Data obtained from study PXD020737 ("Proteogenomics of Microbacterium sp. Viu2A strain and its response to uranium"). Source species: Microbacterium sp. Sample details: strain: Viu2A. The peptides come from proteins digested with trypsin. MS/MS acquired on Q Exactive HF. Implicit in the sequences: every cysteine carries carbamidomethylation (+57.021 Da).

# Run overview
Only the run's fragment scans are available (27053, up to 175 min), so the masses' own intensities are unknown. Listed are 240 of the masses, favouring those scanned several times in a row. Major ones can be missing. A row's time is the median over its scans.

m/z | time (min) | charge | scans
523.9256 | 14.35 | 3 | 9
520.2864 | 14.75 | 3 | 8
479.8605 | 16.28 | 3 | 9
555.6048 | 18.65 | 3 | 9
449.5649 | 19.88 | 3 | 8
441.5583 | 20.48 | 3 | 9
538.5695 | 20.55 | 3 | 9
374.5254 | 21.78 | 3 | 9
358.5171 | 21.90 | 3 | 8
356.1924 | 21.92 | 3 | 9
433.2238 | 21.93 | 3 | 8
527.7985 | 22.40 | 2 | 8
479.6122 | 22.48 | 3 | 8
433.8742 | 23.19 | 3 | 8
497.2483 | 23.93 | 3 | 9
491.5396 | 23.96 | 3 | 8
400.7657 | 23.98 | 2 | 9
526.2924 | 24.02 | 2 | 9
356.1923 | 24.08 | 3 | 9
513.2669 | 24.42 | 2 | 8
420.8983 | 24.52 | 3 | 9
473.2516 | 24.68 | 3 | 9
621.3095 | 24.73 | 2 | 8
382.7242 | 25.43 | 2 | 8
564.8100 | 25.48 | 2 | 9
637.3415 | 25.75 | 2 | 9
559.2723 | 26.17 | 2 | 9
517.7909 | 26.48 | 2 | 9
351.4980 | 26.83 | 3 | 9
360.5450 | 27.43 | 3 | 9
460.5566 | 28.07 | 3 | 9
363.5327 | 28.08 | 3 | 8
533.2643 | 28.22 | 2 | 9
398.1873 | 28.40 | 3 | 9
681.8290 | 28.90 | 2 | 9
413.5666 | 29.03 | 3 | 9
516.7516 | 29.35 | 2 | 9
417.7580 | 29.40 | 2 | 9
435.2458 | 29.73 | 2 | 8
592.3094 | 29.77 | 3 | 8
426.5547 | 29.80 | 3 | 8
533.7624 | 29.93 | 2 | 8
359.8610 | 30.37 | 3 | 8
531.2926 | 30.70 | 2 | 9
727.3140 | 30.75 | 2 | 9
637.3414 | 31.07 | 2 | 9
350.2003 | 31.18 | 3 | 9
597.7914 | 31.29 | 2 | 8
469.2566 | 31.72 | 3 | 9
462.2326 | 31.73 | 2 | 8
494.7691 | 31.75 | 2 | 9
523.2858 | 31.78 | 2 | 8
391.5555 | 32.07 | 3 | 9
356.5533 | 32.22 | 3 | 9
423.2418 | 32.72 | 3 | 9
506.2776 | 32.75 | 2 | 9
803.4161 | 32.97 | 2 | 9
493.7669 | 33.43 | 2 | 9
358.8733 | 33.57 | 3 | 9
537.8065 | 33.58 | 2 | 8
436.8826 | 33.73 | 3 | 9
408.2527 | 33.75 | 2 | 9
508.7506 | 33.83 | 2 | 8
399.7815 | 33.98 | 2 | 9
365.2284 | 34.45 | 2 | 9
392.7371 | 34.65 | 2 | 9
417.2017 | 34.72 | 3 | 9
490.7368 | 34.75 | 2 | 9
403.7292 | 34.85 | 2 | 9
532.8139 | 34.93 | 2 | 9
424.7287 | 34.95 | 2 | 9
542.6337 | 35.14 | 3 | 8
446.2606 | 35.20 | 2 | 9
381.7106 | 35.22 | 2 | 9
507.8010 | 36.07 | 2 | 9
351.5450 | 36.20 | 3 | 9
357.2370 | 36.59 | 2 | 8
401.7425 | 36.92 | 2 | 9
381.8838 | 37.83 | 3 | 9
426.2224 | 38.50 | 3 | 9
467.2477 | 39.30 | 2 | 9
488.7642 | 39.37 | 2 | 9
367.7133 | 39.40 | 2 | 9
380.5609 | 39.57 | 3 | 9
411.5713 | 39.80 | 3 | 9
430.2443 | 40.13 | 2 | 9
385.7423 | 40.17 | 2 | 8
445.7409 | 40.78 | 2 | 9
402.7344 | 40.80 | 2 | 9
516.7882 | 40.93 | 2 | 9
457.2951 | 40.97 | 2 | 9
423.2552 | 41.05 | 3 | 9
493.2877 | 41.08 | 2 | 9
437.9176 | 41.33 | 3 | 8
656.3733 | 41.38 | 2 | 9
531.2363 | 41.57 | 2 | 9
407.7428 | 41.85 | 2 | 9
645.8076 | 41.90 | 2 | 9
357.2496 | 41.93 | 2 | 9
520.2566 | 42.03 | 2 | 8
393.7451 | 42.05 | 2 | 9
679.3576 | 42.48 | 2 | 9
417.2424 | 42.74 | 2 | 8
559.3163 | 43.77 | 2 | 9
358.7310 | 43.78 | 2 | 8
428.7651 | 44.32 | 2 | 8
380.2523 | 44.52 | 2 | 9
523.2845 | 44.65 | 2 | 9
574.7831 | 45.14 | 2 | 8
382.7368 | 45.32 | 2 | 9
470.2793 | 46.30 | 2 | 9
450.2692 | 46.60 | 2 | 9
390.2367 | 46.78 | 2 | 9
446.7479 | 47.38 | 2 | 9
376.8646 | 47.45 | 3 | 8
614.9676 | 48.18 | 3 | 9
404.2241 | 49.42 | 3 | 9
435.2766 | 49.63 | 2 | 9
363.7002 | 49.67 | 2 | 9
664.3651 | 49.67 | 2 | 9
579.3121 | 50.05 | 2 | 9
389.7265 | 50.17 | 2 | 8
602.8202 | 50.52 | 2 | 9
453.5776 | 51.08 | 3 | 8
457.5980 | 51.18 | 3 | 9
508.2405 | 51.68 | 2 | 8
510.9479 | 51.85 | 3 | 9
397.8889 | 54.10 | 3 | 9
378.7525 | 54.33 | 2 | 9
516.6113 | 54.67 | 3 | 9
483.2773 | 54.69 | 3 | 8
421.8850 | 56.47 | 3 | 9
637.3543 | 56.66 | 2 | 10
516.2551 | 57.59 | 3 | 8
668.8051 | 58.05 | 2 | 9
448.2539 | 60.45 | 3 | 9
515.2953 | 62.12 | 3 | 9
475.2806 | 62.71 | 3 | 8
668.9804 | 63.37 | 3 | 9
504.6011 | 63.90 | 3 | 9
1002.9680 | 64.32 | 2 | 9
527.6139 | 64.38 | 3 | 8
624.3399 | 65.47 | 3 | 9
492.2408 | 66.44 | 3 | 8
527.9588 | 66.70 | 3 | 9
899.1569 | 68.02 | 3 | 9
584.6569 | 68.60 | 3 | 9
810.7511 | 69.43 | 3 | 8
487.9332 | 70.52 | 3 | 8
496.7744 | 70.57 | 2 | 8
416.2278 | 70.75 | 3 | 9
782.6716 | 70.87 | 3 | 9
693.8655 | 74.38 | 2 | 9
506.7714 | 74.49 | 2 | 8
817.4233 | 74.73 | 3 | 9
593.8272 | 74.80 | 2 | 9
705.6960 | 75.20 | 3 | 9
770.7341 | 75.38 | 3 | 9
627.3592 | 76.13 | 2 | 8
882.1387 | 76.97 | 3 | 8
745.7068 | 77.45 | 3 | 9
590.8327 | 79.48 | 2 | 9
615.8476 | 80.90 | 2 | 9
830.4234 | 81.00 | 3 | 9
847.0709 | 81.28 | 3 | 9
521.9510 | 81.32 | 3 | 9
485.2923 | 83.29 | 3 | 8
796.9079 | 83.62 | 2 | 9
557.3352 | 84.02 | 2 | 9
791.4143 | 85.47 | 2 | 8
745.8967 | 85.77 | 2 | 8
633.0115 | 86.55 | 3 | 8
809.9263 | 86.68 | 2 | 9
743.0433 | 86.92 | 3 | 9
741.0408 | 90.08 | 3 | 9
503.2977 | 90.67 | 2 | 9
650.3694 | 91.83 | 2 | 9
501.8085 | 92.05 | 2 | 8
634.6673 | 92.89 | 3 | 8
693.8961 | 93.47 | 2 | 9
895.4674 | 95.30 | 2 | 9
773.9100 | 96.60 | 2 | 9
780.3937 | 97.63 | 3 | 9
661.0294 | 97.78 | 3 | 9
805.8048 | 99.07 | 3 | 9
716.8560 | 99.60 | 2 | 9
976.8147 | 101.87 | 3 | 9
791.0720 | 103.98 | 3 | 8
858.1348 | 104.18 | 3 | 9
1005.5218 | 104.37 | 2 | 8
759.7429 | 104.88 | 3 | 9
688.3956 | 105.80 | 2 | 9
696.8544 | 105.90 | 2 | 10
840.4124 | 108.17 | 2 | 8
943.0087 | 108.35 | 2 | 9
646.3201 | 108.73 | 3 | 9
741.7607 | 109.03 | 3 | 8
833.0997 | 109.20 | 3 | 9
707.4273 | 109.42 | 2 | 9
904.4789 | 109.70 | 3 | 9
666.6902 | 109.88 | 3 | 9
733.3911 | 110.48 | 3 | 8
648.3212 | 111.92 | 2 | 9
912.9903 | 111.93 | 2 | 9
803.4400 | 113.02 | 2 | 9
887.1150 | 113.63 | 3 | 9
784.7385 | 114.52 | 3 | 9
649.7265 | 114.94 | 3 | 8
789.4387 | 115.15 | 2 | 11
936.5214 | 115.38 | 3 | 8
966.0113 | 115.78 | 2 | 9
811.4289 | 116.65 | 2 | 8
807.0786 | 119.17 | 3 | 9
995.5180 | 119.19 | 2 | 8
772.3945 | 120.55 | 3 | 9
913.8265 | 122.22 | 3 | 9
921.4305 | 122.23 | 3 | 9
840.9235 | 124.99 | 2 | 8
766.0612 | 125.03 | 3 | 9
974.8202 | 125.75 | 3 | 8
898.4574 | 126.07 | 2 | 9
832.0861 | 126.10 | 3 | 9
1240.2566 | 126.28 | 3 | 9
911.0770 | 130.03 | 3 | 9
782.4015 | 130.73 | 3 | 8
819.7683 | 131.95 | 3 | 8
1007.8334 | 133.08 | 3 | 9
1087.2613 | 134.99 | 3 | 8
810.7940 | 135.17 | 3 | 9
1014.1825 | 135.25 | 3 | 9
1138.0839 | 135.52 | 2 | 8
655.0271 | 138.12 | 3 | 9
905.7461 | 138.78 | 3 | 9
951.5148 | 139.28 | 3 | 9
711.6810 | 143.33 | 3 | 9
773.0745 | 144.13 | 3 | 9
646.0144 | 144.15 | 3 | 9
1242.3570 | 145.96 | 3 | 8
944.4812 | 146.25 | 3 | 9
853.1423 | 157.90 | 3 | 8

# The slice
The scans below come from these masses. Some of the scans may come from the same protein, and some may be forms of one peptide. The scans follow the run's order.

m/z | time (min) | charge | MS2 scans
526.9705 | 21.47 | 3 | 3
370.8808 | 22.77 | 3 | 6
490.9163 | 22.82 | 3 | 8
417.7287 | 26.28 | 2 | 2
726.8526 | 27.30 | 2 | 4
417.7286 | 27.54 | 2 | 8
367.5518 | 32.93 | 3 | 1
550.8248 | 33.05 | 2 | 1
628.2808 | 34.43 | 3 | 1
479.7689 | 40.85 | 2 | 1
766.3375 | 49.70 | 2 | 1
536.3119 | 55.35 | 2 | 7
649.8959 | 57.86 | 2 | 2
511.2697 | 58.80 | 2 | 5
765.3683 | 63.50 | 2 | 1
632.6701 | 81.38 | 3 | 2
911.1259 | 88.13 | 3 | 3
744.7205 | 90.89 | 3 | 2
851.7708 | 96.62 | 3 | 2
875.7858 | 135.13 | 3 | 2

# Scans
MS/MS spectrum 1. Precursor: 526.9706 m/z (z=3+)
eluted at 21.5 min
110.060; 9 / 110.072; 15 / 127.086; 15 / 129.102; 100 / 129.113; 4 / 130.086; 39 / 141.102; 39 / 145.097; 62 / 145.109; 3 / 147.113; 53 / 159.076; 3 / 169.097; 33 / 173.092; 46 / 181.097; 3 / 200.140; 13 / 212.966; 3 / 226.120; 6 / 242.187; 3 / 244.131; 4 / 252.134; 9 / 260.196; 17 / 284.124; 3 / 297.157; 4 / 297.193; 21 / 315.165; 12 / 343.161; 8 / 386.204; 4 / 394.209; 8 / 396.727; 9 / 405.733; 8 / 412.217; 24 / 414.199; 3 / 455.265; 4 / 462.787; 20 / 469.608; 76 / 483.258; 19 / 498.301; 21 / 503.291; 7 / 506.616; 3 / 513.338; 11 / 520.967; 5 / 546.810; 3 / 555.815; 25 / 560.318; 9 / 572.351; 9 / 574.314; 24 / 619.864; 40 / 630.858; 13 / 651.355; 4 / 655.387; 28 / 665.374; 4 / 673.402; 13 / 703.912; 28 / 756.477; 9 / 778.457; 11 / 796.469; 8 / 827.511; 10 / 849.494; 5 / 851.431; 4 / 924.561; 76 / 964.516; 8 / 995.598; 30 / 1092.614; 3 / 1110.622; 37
Shortlist:
1) ATPAKDAPASRPGVLK [0.99]
Matched peaks: 129.102 [y(1)-H2O+], 129.113 [imm. R], 130.086 [y(1)-NH3+], 141.102 [PA-CO internal], 145.097 [a(2)+], 147.113 [y(1)+], 159.076 [AS internal], 169.097 [PA internal], 173.092 [b(2)+], 200.140 [AK internal], 242.187 [y(2)-H2O+], 244.131 [KD internal], 252.134 [b(3)-H2O+], 260.196 [y(2)+], 284.124 [DAP internal], 297.193 [PAK internal], 315.165 [AKD internal], 386.204 [AKDA internal], 412.217 [b(9)++], 462.787 [y(9)++], 469.608 [y(14)+++], 483.258 [PAKDA internal], 498.301 [y(10)++], 503.291 [y(15)+++], 513.338 [y(5)+], 520.967 [p-H2O+++], 546.810 [y(11)-H2O++], 555.815 [y(11)++], 619.864 [y(12)++], 651.355 [b(14)-H2O++], 655.387 [y(13)++], 703.912 [y(14)++], 756.477 [y(7)+], 827.511 [y(8)+], 924.561 [y(9)+], 995.598 [y(10)+], 1092.614 [y(11)-H2O+], 1110.622 [y(11)+]

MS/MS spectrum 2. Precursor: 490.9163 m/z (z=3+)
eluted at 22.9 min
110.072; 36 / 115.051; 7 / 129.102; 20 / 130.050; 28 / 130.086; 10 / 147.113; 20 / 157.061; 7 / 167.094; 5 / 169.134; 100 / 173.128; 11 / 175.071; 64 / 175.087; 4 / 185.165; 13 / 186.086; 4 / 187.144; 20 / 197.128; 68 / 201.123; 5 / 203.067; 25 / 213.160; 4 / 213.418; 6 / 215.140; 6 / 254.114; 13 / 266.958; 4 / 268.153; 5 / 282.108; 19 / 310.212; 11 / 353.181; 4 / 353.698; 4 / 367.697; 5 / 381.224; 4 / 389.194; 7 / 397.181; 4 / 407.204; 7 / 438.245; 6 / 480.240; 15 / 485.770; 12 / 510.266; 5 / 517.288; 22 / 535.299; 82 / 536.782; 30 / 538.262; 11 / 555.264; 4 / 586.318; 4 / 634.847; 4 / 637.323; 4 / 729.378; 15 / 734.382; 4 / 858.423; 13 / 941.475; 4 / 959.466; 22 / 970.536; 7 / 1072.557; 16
Shortlist:
1) DSPVLTEGHPGPHK [0.99]
Matched peaks: 110.072 [imm. H], 129.102 [y(1)-H2O+], 130.086 [y(1)-NH3+], 147.113 [y(1)+], 169.134 [PV-CO internal], 175.071 [a(2)+], 185.165 [VL-CO internal], 187.144 [LT-CO internal], 197.128 [PV internal], 203.067 [b(2)+], 213.160 [VL internal], 215.140 [LT internal], 268.153 [y(5)++], 282.108 [b(3)-H2O+], 310.212 [PVL internal], 381.224 [y(3)+], 389.194 [HPGP internal], 438.245 [y(4)+], 480.240 [y(9)++], 535.299 [y(5)+], 536.782 [y(10)++], 586.318 [y(11)++], 634.847 [y(12)++], 729.378 [y(7)+], 858.423 [y(8)+], 959.466 [y(9)+], 1072.557 [y(10)+]

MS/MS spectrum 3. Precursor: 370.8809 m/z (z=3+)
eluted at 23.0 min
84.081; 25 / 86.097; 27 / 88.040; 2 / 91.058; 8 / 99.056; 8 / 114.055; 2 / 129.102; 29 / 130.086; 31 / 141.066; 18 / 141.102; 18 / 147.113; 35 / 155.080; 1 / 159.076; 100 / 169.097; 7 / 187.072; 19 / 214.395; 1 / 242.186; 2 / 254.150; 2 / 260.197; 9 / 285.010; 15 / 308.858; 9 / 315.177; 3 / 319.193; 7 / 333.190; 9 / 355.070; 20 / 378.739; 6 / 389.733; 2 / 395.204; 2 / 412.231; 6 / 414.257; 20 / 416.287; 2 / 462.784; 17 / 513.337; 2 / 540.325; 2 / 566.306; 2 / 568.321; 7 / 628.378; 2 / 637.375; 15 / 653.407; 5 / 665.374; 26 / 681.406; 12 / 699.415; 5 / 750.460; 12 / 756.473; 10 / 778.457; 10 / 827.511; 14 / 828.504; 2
Relative to scan 1, this peptide measures about 468.27 Da lighter. The peaks in common include scan 1's y(1)+, y(2)+, y(5)+, y(7)+, y(8)+ and y(9)++.
Shortlist:
1) DAPASRPGVLK [0.99]
Matched peaks: 84.081 [imm. K-NH3], 86.097 [imm. L/I], 88.040 [a(1)+], 129.102 [y(1)-H2O+], 130.086 [y(1)-NH3+], 141.102 [AP-CO internal], 147.113 [y(1)+], 155.080 [PG internal], 159.076 [a(2)+], 169.097 [AP internal], 187.072 [b(2)+], 242.186 [y(2)-H2O+], 254.150 [PGV internal], 260.197 [y(2)+], 308.858 [y(9)+++], 315.177 [ASR internal], 378.739 [y(7)++], 412.231 [PASR internal], 414.257 [y(8)++], 416.287 [y(4)+], 462.784 [y(9)++], 513.337 [y(5)+], 566.306 [PASRPG internal], 756.473 [y(7)+], 827.511 [y(8)+]

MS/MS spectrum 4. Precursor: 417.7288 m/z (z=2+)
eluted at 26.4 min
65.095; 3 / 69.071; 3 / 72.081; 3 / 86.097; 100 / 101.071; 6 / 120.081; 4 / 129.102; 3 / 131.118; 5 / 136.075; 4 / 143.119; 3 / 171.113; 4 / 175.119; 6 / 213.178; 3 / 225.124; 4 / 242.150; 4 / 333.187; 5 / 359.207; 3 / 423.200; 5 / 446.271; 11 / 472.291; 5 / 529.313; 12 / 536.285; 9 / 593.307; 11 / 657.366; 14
Shortlist:
1) IQM[Oxidation]LASR [0.75]
Matched peaks: 86.097 [imm. L/I], 101.071 [imm. Q], 175.119 [y(1)+], 225.124 [b(2)-NH3+], 242.150 [b(2)+], 333.187 [y(3)+], 446.271 [y(4)+], 593.307 [y(5)+], 657.366 [y(6)-CH4SO+]

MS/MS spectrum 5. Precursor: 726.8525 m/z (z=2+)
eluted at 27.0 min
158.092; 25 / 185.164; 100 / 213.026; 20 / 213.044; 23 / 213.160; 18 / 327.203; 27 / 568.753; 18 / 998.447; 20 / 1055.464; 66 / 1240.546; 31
Shortlist:
1) LVNAGTNNEEYTK [0.90]
Matched peaks: 185.164 [a(2)+], 213.160 [b(2)+], 327.203 [b(3)+], 998.447 [y(8)+], 1055.464 [y(9)+], 1240.546 [y(11)+]

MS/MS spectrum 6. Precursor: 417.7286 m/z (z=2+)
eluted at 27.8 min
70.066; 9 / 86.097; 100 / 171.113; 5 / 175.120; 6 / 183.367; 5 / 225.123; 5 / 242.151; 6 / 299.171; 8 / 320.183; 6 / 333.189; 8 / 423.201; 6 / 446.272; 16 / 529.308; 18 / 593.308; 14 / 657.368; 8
Shortlist:
1) IQM[Oxidation]LASR [0.85]
Matched peaks: 86.097 [imm. L/I], 175.120 [y(1)+], 225.123 [b(2)-NH3+], 242.151 [b(2)+], 333.189 [y(3)+], 446.272 [y(4)+], 529.308 [y(5)-CH4SO+], 593.308 [y(5)+], 657.368 [y(6)-CH4SO+]

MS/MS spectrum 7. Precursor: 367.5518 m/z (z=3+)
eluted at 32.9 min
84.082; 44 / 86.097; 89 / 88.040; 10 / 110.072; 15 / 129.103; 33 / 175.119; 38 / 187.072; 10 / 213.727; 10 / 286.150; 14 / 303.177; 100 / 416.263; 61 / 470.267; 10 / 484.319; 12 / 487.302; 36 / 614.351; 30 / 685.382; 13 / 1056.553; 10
Shortlist:
1) KLVGTDALQR [0.90]
Matched peaks: 84.082 [imm. K-NH3], 86.097 [imm. L/I], 88.040 [imm. D], 175.119 [y(1)+], 187.072 [DA internal], 286.150 [y(2)-NH3+], 303.177 [y(2)+], 416.263 [y(3)+], 470.267 [y(4)-NH3+], 487.302 [y(4)+], 614.351 [b(6)+], 685.382 [b(7)+]

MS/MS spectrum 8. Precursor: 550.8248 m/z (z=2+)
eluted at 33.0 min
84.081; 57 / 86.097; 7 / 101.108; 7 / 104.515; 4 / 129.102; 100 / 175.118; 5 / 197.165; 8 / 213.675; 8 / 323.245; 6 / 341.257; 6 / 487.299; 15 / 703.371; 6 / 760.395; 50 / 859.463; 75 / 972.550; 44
Shortlist:
1) KLVGTDALQR [0.99]
Matched peaks: 84.081 [imm. K-NH3], 86.097 [imm. L/I], 101.108 [a(1)+], 175.118 [y(1)+], 323.245 [b(3)-H2O+], 341.257 [b(3)+], 487.299 [y(4)+], 703.371 [y(6)+], 760.395 [y(7)+], 859.463 [y(8)+], 972.550 [y(9)+]

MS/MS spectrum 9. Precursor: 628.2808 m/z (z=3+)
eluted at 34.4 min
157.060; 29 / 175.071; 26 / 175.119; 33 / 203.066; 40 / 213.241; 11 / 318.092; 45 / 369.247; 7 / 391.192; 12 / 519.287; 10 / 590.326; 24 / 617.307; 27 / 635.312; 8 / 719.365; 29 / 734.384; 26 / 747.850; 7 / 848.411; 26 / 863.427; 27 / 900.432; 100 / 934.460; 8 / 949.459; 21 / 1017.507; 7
Shortlist:
1) SDDATIDQHPADSAFHR [0.90]
Matched peaks: 175.071 [a(2)+], 175.119 [y(1)+], 203.066 [b(2)+], 318.092 [b(3)+], 617.307 [y(5)+], 747.850 [y(13)++], 900.432 [y(8)+]
Probably co-isolated: YRDVTVEATEEAKSER/3 at m/z 628.31, with 391.192 [y(3)+], 519.287 [y(4)+], 590.326 [y(5)+], 635.312 [b(5)+], 719.365 [y(6)+], 734.384 [b(6)+], 848.411 [y(7)+], 863.427 [b(7)+], 934.460 [b(8)+], 949.459 [y(8)+]

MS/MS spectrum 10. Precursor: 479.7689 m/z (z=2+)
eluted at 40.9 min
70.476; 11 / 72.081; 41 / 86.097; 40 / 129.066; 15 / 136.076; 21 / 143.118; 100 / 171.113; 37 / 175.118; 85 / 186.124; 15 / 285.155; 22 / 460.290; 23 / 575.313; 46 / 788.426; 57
Shortlist:
1) AVNVDSVVR [0.99]
Matched peaks: 72.081 [imm. V], 143.118 [a(2)+], 171.113 [b(2)+], 175.118 [y(1)+], 285.155 [b(3)+], 460.290 [y(4)+], 575.313 [y(5)+], 788.426 [y(7)+]

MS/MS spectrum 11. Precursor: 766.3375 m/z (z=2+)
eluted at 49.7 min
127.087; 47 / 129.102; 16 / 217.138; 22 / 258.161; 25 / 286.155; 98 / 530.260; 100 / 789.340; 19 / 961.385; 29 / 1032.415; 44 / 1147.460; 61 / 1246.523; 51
Shortlist:
1) VWVDAGDGSDPEER [0.90]
Matched peaks: 258.161 [a(2)+], 286.155 [b(2)+], 530.260 [y(4)+], 789.340 [y(7)+], 961.385 [y(9)+], 1032.415 [y(10)+], 1147.460 [y(11)+], 1246.523 [y(12)+]

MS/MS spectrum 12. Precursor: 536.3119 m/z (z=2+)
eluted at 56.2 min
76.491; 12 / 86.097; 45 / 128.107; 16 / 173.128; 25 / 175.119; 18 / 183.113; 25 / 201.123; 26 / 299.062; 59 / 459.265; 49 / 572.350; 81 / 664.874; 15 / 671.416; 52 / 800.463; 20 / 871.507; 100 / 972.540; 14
Shortlist:
1) VTAEVIGNLR [0.99]
Matched peaks: 86.097 [imm. L/I], 173.128 [a(2)+], 175.119 [y(1)+], 183.113 [b(2)-H2O+], 201.123 [b(2)+], 459.265 [y(4)+], 572.350 [y(5)+], 671.416 [y(6)+], 800.463 [y(7)+], 871.507 [y(8)+], 972.540 [y(9)+]

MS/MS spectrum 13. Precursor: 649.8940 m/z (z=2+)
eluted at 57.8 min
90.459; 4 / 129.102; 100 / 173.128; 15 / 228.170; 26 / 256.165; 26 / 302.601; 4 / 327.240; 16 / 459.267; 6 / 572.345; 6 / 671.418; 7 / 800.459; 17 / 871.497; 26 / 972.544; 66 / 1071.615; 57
Relative to scan 12, this peptide measures about 227.16 Da heavier. Recurring here: that scan's y(4)+, y(5)+, y(6)+, y(7)+, y(8)+ and y(9)+.
Shortlist:
1) VKVTAEVIGNLR [0.99]
Matched peaks: 228.170 [b(2)+], 327.240 [b(3)+], 459.267 [y(4)+], 572.345 [y(5)+], 671.418 [y(6)+], 800.459 [y(7)+], 871.497 [y(8)+], 972.544 [y(9)+], 1071.615 [y(10)+]

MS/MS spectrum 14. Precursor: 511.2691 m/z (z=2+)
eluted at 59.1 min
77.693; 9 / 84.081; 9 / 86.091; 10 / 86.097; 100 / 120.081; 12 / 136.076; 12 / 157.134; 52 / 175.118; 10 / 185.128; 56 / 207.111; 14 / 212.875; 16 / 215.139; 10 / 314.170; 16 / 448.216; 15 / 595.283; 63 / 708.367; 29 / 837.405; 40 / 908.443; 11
Shortlist:
1) LAEIFGSER [0.99]
Matched peaks: 86.097 [imm. L/I], 120.081 [imm. F], 157.134 [a(2)+], 175.118 [y(1)+], 185.128 [b(2)+], 314.170 [b(3)+], 448.216 [y(4)+], 595.283 [y(5)+], 708.367 [y(6)+], 837.405 [y(7)+], 908.443 [y(8)+]

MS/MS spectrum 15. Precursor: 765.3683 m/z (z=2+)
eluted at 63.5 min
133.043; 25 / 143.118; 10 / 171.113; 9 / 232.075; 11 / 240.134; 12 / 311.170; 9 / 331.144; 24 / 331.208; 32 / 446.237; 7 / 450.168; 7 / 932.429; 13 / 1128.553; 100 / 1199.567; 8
Shortlist:
1) AVCAPVEEIDDGVR [0.90]
Matched peaks: 133.043 [imm. C(cam)], 143.118 [a(2)+], 171.113 [b(2)+], 232.075 [CA internal], 331.144 [b(3)+], 331.208 [y(3)+], 446.237 [y(4)+], 932.429 [y(8)+], 1128.553 [y(10)+], 1199.567 [y(11)+]

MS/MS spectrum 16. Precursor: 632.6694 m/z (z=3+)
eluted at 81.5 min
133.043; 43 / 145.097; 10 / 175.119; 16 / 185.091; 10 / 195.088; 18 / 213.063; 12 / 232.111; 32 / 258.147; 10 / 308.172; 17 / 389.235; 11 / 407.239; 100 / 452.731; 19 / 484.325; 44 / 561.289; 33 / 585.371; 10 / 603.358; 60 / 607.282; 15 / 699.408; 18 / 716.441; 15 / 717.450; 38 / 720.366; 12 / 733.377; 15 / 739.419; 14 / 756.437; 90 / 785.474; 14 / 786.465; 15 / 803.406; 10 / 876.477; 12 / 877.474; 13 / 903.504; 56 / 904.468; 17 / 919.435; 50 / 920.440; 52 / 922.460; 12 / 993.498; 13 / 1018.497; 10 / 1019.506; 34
Shortlist:
1) PGIHSDITTAFGNTPLVR [0.99]
Matched peaks: 175.119 [y(1)+], 452.731 [b(9)-H2O++], 484.325 [y(4)+], 585.371 [y(5)+], 607.282 [b(6)+], 699.408 [y(6)+], 720.366 [b(7)+], 756.437 [y(7)+], 803.406 [b(8)-H2O+], 903.504 [y(8)+], 922.460 [b(9)+], 993.498 [b(10)+]
Probably co-isolated: HGLVPVICVGETAGDLEK/3 at m/z 632.00, with 195.088 [b(2)+], 308.172 [b(3)+], 407.239 [b(4)+], 561.289 [y(5)+], 603.358 [b(6)+], 716.441 [b(7)+], 733.377 [y(7)+], 876.477 [b(8)+], 919.435 [y(9)+], 1018.497 [y(10)+]

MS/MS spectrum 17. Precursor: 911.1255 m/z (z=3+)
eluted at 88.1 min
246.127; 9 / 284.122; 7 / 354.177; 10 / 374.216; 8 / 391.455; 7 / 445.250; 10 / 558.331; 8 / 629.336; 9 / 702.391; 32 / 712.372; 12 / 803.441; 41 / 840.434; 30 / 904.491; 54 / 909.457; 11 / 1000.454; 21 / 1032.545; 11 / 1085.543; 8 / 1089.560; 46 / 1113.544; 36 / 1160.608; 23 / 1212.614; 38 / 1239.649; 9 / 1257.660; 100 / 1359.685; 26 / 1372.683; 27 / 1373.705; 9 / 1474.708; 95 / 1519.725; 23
Shortlist:
1) NNDRVIQCIVFDPAGQTTGSLAGAAR [0.99]
Matched peaks: 284.122 [DPA internal], 354.177 [PAGQ internal], 374.216 [y(4)+], 445.250 [y(5)+], 558.331 [y(6)+], 629.336 [y(14)++], 702.391 [y(8)+], 712.372 [b(6)+], 803.441 [y(9)+], 840.434 [b(7)+], 904.491 [y(10)+], 1000.454 [b(8)+], 1032.545 [y(11)+], 1089.560 [y(12)+], 1113.544 [b(9)+], 1160.608 [y(13)+], 1212.614 [b(10)+], 1239.649 [y(14)-H2O+], 1257.660 [y(14)+], 1359.685 [b(11)+], 1372.683 [y(15)+], 1474.708 [b(12)+], 1519.725 [y(16)+]

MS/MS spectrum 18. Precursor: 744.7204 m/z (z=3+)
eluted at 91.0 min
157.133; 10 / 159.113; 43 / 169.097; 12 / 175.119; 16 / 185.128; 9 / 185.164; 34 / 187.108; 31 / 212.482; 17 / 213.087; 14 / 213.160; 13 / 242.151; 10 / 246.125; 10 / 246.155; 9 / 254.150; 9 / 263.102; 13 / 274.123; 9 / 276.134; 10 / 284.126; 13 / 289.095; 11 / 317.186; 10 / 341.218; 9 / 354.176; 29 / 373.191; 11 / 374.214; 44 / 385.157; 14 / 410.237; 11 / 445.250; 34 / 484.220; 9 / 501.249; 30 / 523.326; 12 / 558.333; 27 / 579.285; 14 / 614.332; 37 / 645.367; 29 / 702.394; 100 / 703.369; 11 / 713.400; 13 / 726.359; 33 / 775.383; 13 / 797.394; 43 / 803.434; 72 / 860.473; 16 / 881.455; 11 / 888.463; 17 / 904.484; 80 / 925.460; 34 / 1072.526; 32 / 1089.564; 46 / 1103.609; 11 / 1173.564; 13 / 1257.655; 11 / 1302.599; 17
Against scan 17, the neutral mass is about 499.22 Da lighter. Recurring here: that scan's y(4)+, y(5)+, y(6)+, y(8)+, y(9)+, y(10)+, y(12)+ and y(14)+. Shifted by that mass: scan 17's b(6)+ to 213.160 (b(2)+ here), b(7)+ to 341.218 (b(3)+ here), b(8)+ to 501.249 (b(4)+ here), b(9)+ to 614.332 (b(5)+ here), b(10)+ to 713.400 (b(6)+ here).
Shortlist:
1) VIQCIVFDPAGQTTGSLAGAAR [0.99]
Matched peaks: 157.133 [LA-CO internal], 169.097 [PA internal], 175.119 [y(1)+], 185.128 [LA internal], 185.164 [a(2)+], 213.087 [DP internal], 213.160 [b(2)+], 242.151 [IQ internal], 246.125 [CI-CO internal], 246.155 [y(2)+], 263.102 [FD internal], 274.123 [CI internal], 284.126 [DPA internal], 289.095 [QC internal], 341.218 [b(3)+], 354.176 [PAGQ internal], 373.191 [CIV internal], 374.214 [y(4)+], 445.250 [y(5)+], 484.220 [b(4)-NH3+], 501.249 [b(4)+], 558.333 [y(6)+], 614.332 [b(5)+], 645.367 [y(7)+], 702.394 [y(8)+], 713.400 [b(6)+], 803.434 [y(9)+], 860.473 [b(7)+], 904.484 [y(10)+], 1089.564 [y(12)+], 1257.655 [y(14)+]

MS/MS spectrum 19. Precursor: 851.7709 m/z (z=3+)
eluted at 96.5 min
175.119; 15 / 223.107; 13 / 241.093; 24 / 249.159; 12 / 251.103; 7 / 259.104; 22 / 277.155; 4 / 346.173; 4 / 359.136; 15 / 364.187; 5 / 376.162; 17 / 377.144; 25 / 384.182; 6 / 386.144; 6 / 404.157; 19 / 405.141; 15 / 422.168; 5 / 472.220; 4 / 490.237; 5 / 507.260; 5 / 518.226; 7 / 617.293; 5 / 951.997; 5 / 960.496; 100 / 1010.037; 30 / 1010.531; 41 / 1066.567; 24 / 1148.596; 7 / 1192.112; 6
Shortlist:
1) GNSYIVPTANLAYIELGTEESRR [0.60]
Matched peaks: 175.119 [y(1)+], 223.107 [SY-CO internal], 241.093 [b(3)-H2O+], 249.159 [YI-CO internal], 251.103 [SY internal], 259.104 [b(3)+], 277.155 [YI internal], 364.187 [SYI internal], 404.157 [b(4)-H2O+], 405.141 [b(4)-NH3+], 422.168 [b(4)+], 518.226 [b(5)-NH3+], 617.293 [b(6)-NH3+], 960.496 [y(17)++], 1010.037 [y(18)++], 1010.531 [y(18)++ isotope], 1066.567 [y(19)++]

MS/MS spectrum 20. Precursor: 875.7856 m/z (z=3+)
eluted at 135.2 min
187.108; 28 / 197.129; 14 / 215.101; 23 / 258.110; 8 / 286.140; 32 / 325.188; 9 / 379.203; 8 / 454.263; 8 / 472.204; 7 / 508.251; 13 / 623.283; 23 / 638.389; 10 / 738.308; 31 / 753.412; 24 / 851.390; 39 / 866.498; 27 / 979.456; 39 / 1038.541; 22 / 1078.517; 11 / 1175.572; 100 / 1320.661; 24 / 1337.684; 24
Shortlist:
1) DVAADLPDKLIADLPVQLDDEFGR [0.99]
Matched peaks: 187.108 [a(2)+], 197.129 [PV internal], 215.101 [b(2)+], 258.110 [AAD internal], 286.140 [b(3)+], 325.188 [PVQ internal], 379.203 [y(3)+], 454.263 [LPDK internal], 472.204 [b(5)+], 508.251 [y(4)+], 623.283 [y(5)+], 638.389 [PDKLIA internal], 738.308 [y(6)+], 851.390 [y(7)+], 979.456 [y(8)+], 1038.541 [b(10)+], 1078.517 [y(9)+], 1175.572 [y(10)+], 1320.661 [b(13)-NH3+], 1337.684 [b(13)+]

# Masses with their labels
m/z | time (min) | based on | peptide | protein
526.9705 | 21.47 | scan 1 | ATPAKDAPASRPGVLK | rplO
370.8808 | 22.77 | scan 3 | DAPASRPGVLK | rplO
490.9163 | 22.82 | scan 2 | DSPVLTEGHPGPHK | cysK
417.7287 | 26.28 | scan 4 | IQM[Oxidation]LASR (uncertain) | raiA, if the peptide is right
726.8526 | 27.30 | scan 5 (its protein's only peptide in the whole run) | LVNAGTNNEEYTK | Sugar ABC transporter substrate-binding protein (A0ACD4B2W7) (rests on one peptide)
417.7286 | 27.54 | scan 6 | IQM[Oxidation]LASR | raiA
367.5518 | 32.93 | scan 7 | KLVGTDALQR | DUF885 domain-containing protein (A0A4Y4B987)
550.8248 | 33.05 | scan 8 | KLVGTDALQR | DUF885 domain-containing protein (A0A4Y4B987)
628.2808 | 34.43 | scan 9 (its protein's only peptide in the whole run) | SDDATIDQHPADSAFHR | Uncharacterized protein (A0ACD4B536) (rests on one peptide)
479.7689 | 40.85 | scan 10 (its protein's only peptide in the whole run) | AVNVDSVVR | Segregation and condensation protein B (A0A4Y3QHQ7) (rests on one peptide)
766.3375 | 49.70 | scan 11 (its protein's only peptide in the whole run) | VWVDAGDGSDPEER | Membrane fusion protein biotin-lipoyl like domain-containing protein (A0AAJ5V940) (rests on one peptide)
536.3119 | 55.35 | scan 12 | VTAEVIGNLR | rplU
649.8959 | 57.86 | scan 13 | VKVTAEVIGNLR | rplU
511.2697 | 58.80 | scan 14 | LAEIFGSER | ychF
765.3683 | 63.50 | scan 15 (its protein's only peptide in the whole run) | AVCAPVEEIDDGVR | Peptide deformylase (A0A4Y4B7N2) (rests on one peptide)
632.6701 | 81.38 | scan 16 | PGIHSDITTAFGNTPLVR | cysK
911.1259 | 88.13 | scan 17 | NNDRVIQCIVFDPAGQTTGSLAGAAR | Septum formation-related domain-containing protein (A0AAD3X7P6)
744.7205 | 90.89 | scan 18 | VIQCIVFDPAGQTTGSLAGAAR | Septum formation-related domain-containing protein (A0AAD3X7P6)
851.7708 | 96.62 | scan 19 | GNSYIVPTANLAYIELGTEESRR (uncertain) | DUF3107 domain-containing protein (A0ACD4B336), if the peptide is right
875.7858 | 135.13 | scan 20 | DVAADLPDKLIADLPVQLDDEFGR | DEAD/DEAH box helicase (A0A4Y4B7R8)

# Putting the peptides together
- Scans 1 and 3: 2 peptides of 50S ribosomal protein L15 (rplO, A0ACD4B4E9, Microbacterium maritypicum). These scans cover residues 56-71 of its 211 residues.
- Scans 2 and 16: 2 peptides of Cysteine synthase A (cysK, A0ACD4B229, Microbacterium maritypicum). These scans cover residues 2-19 and 207-220 of its 312 residues.
- Scans 12 and 13: 2 peptides of 50S ribosomal protein L21 (rplU, A0ACD4BAA8, Microbacterium maritypicum). These scans cover residues 57-68 of its 102 residues.
- Scans 17 and 18: 2 peptides of Septum formation-related domain-containing protein (F6W70_09430, A0AAD3X7P6, Microbacterium maritypicum). These scans cover residues 146-171 of its 171 residues.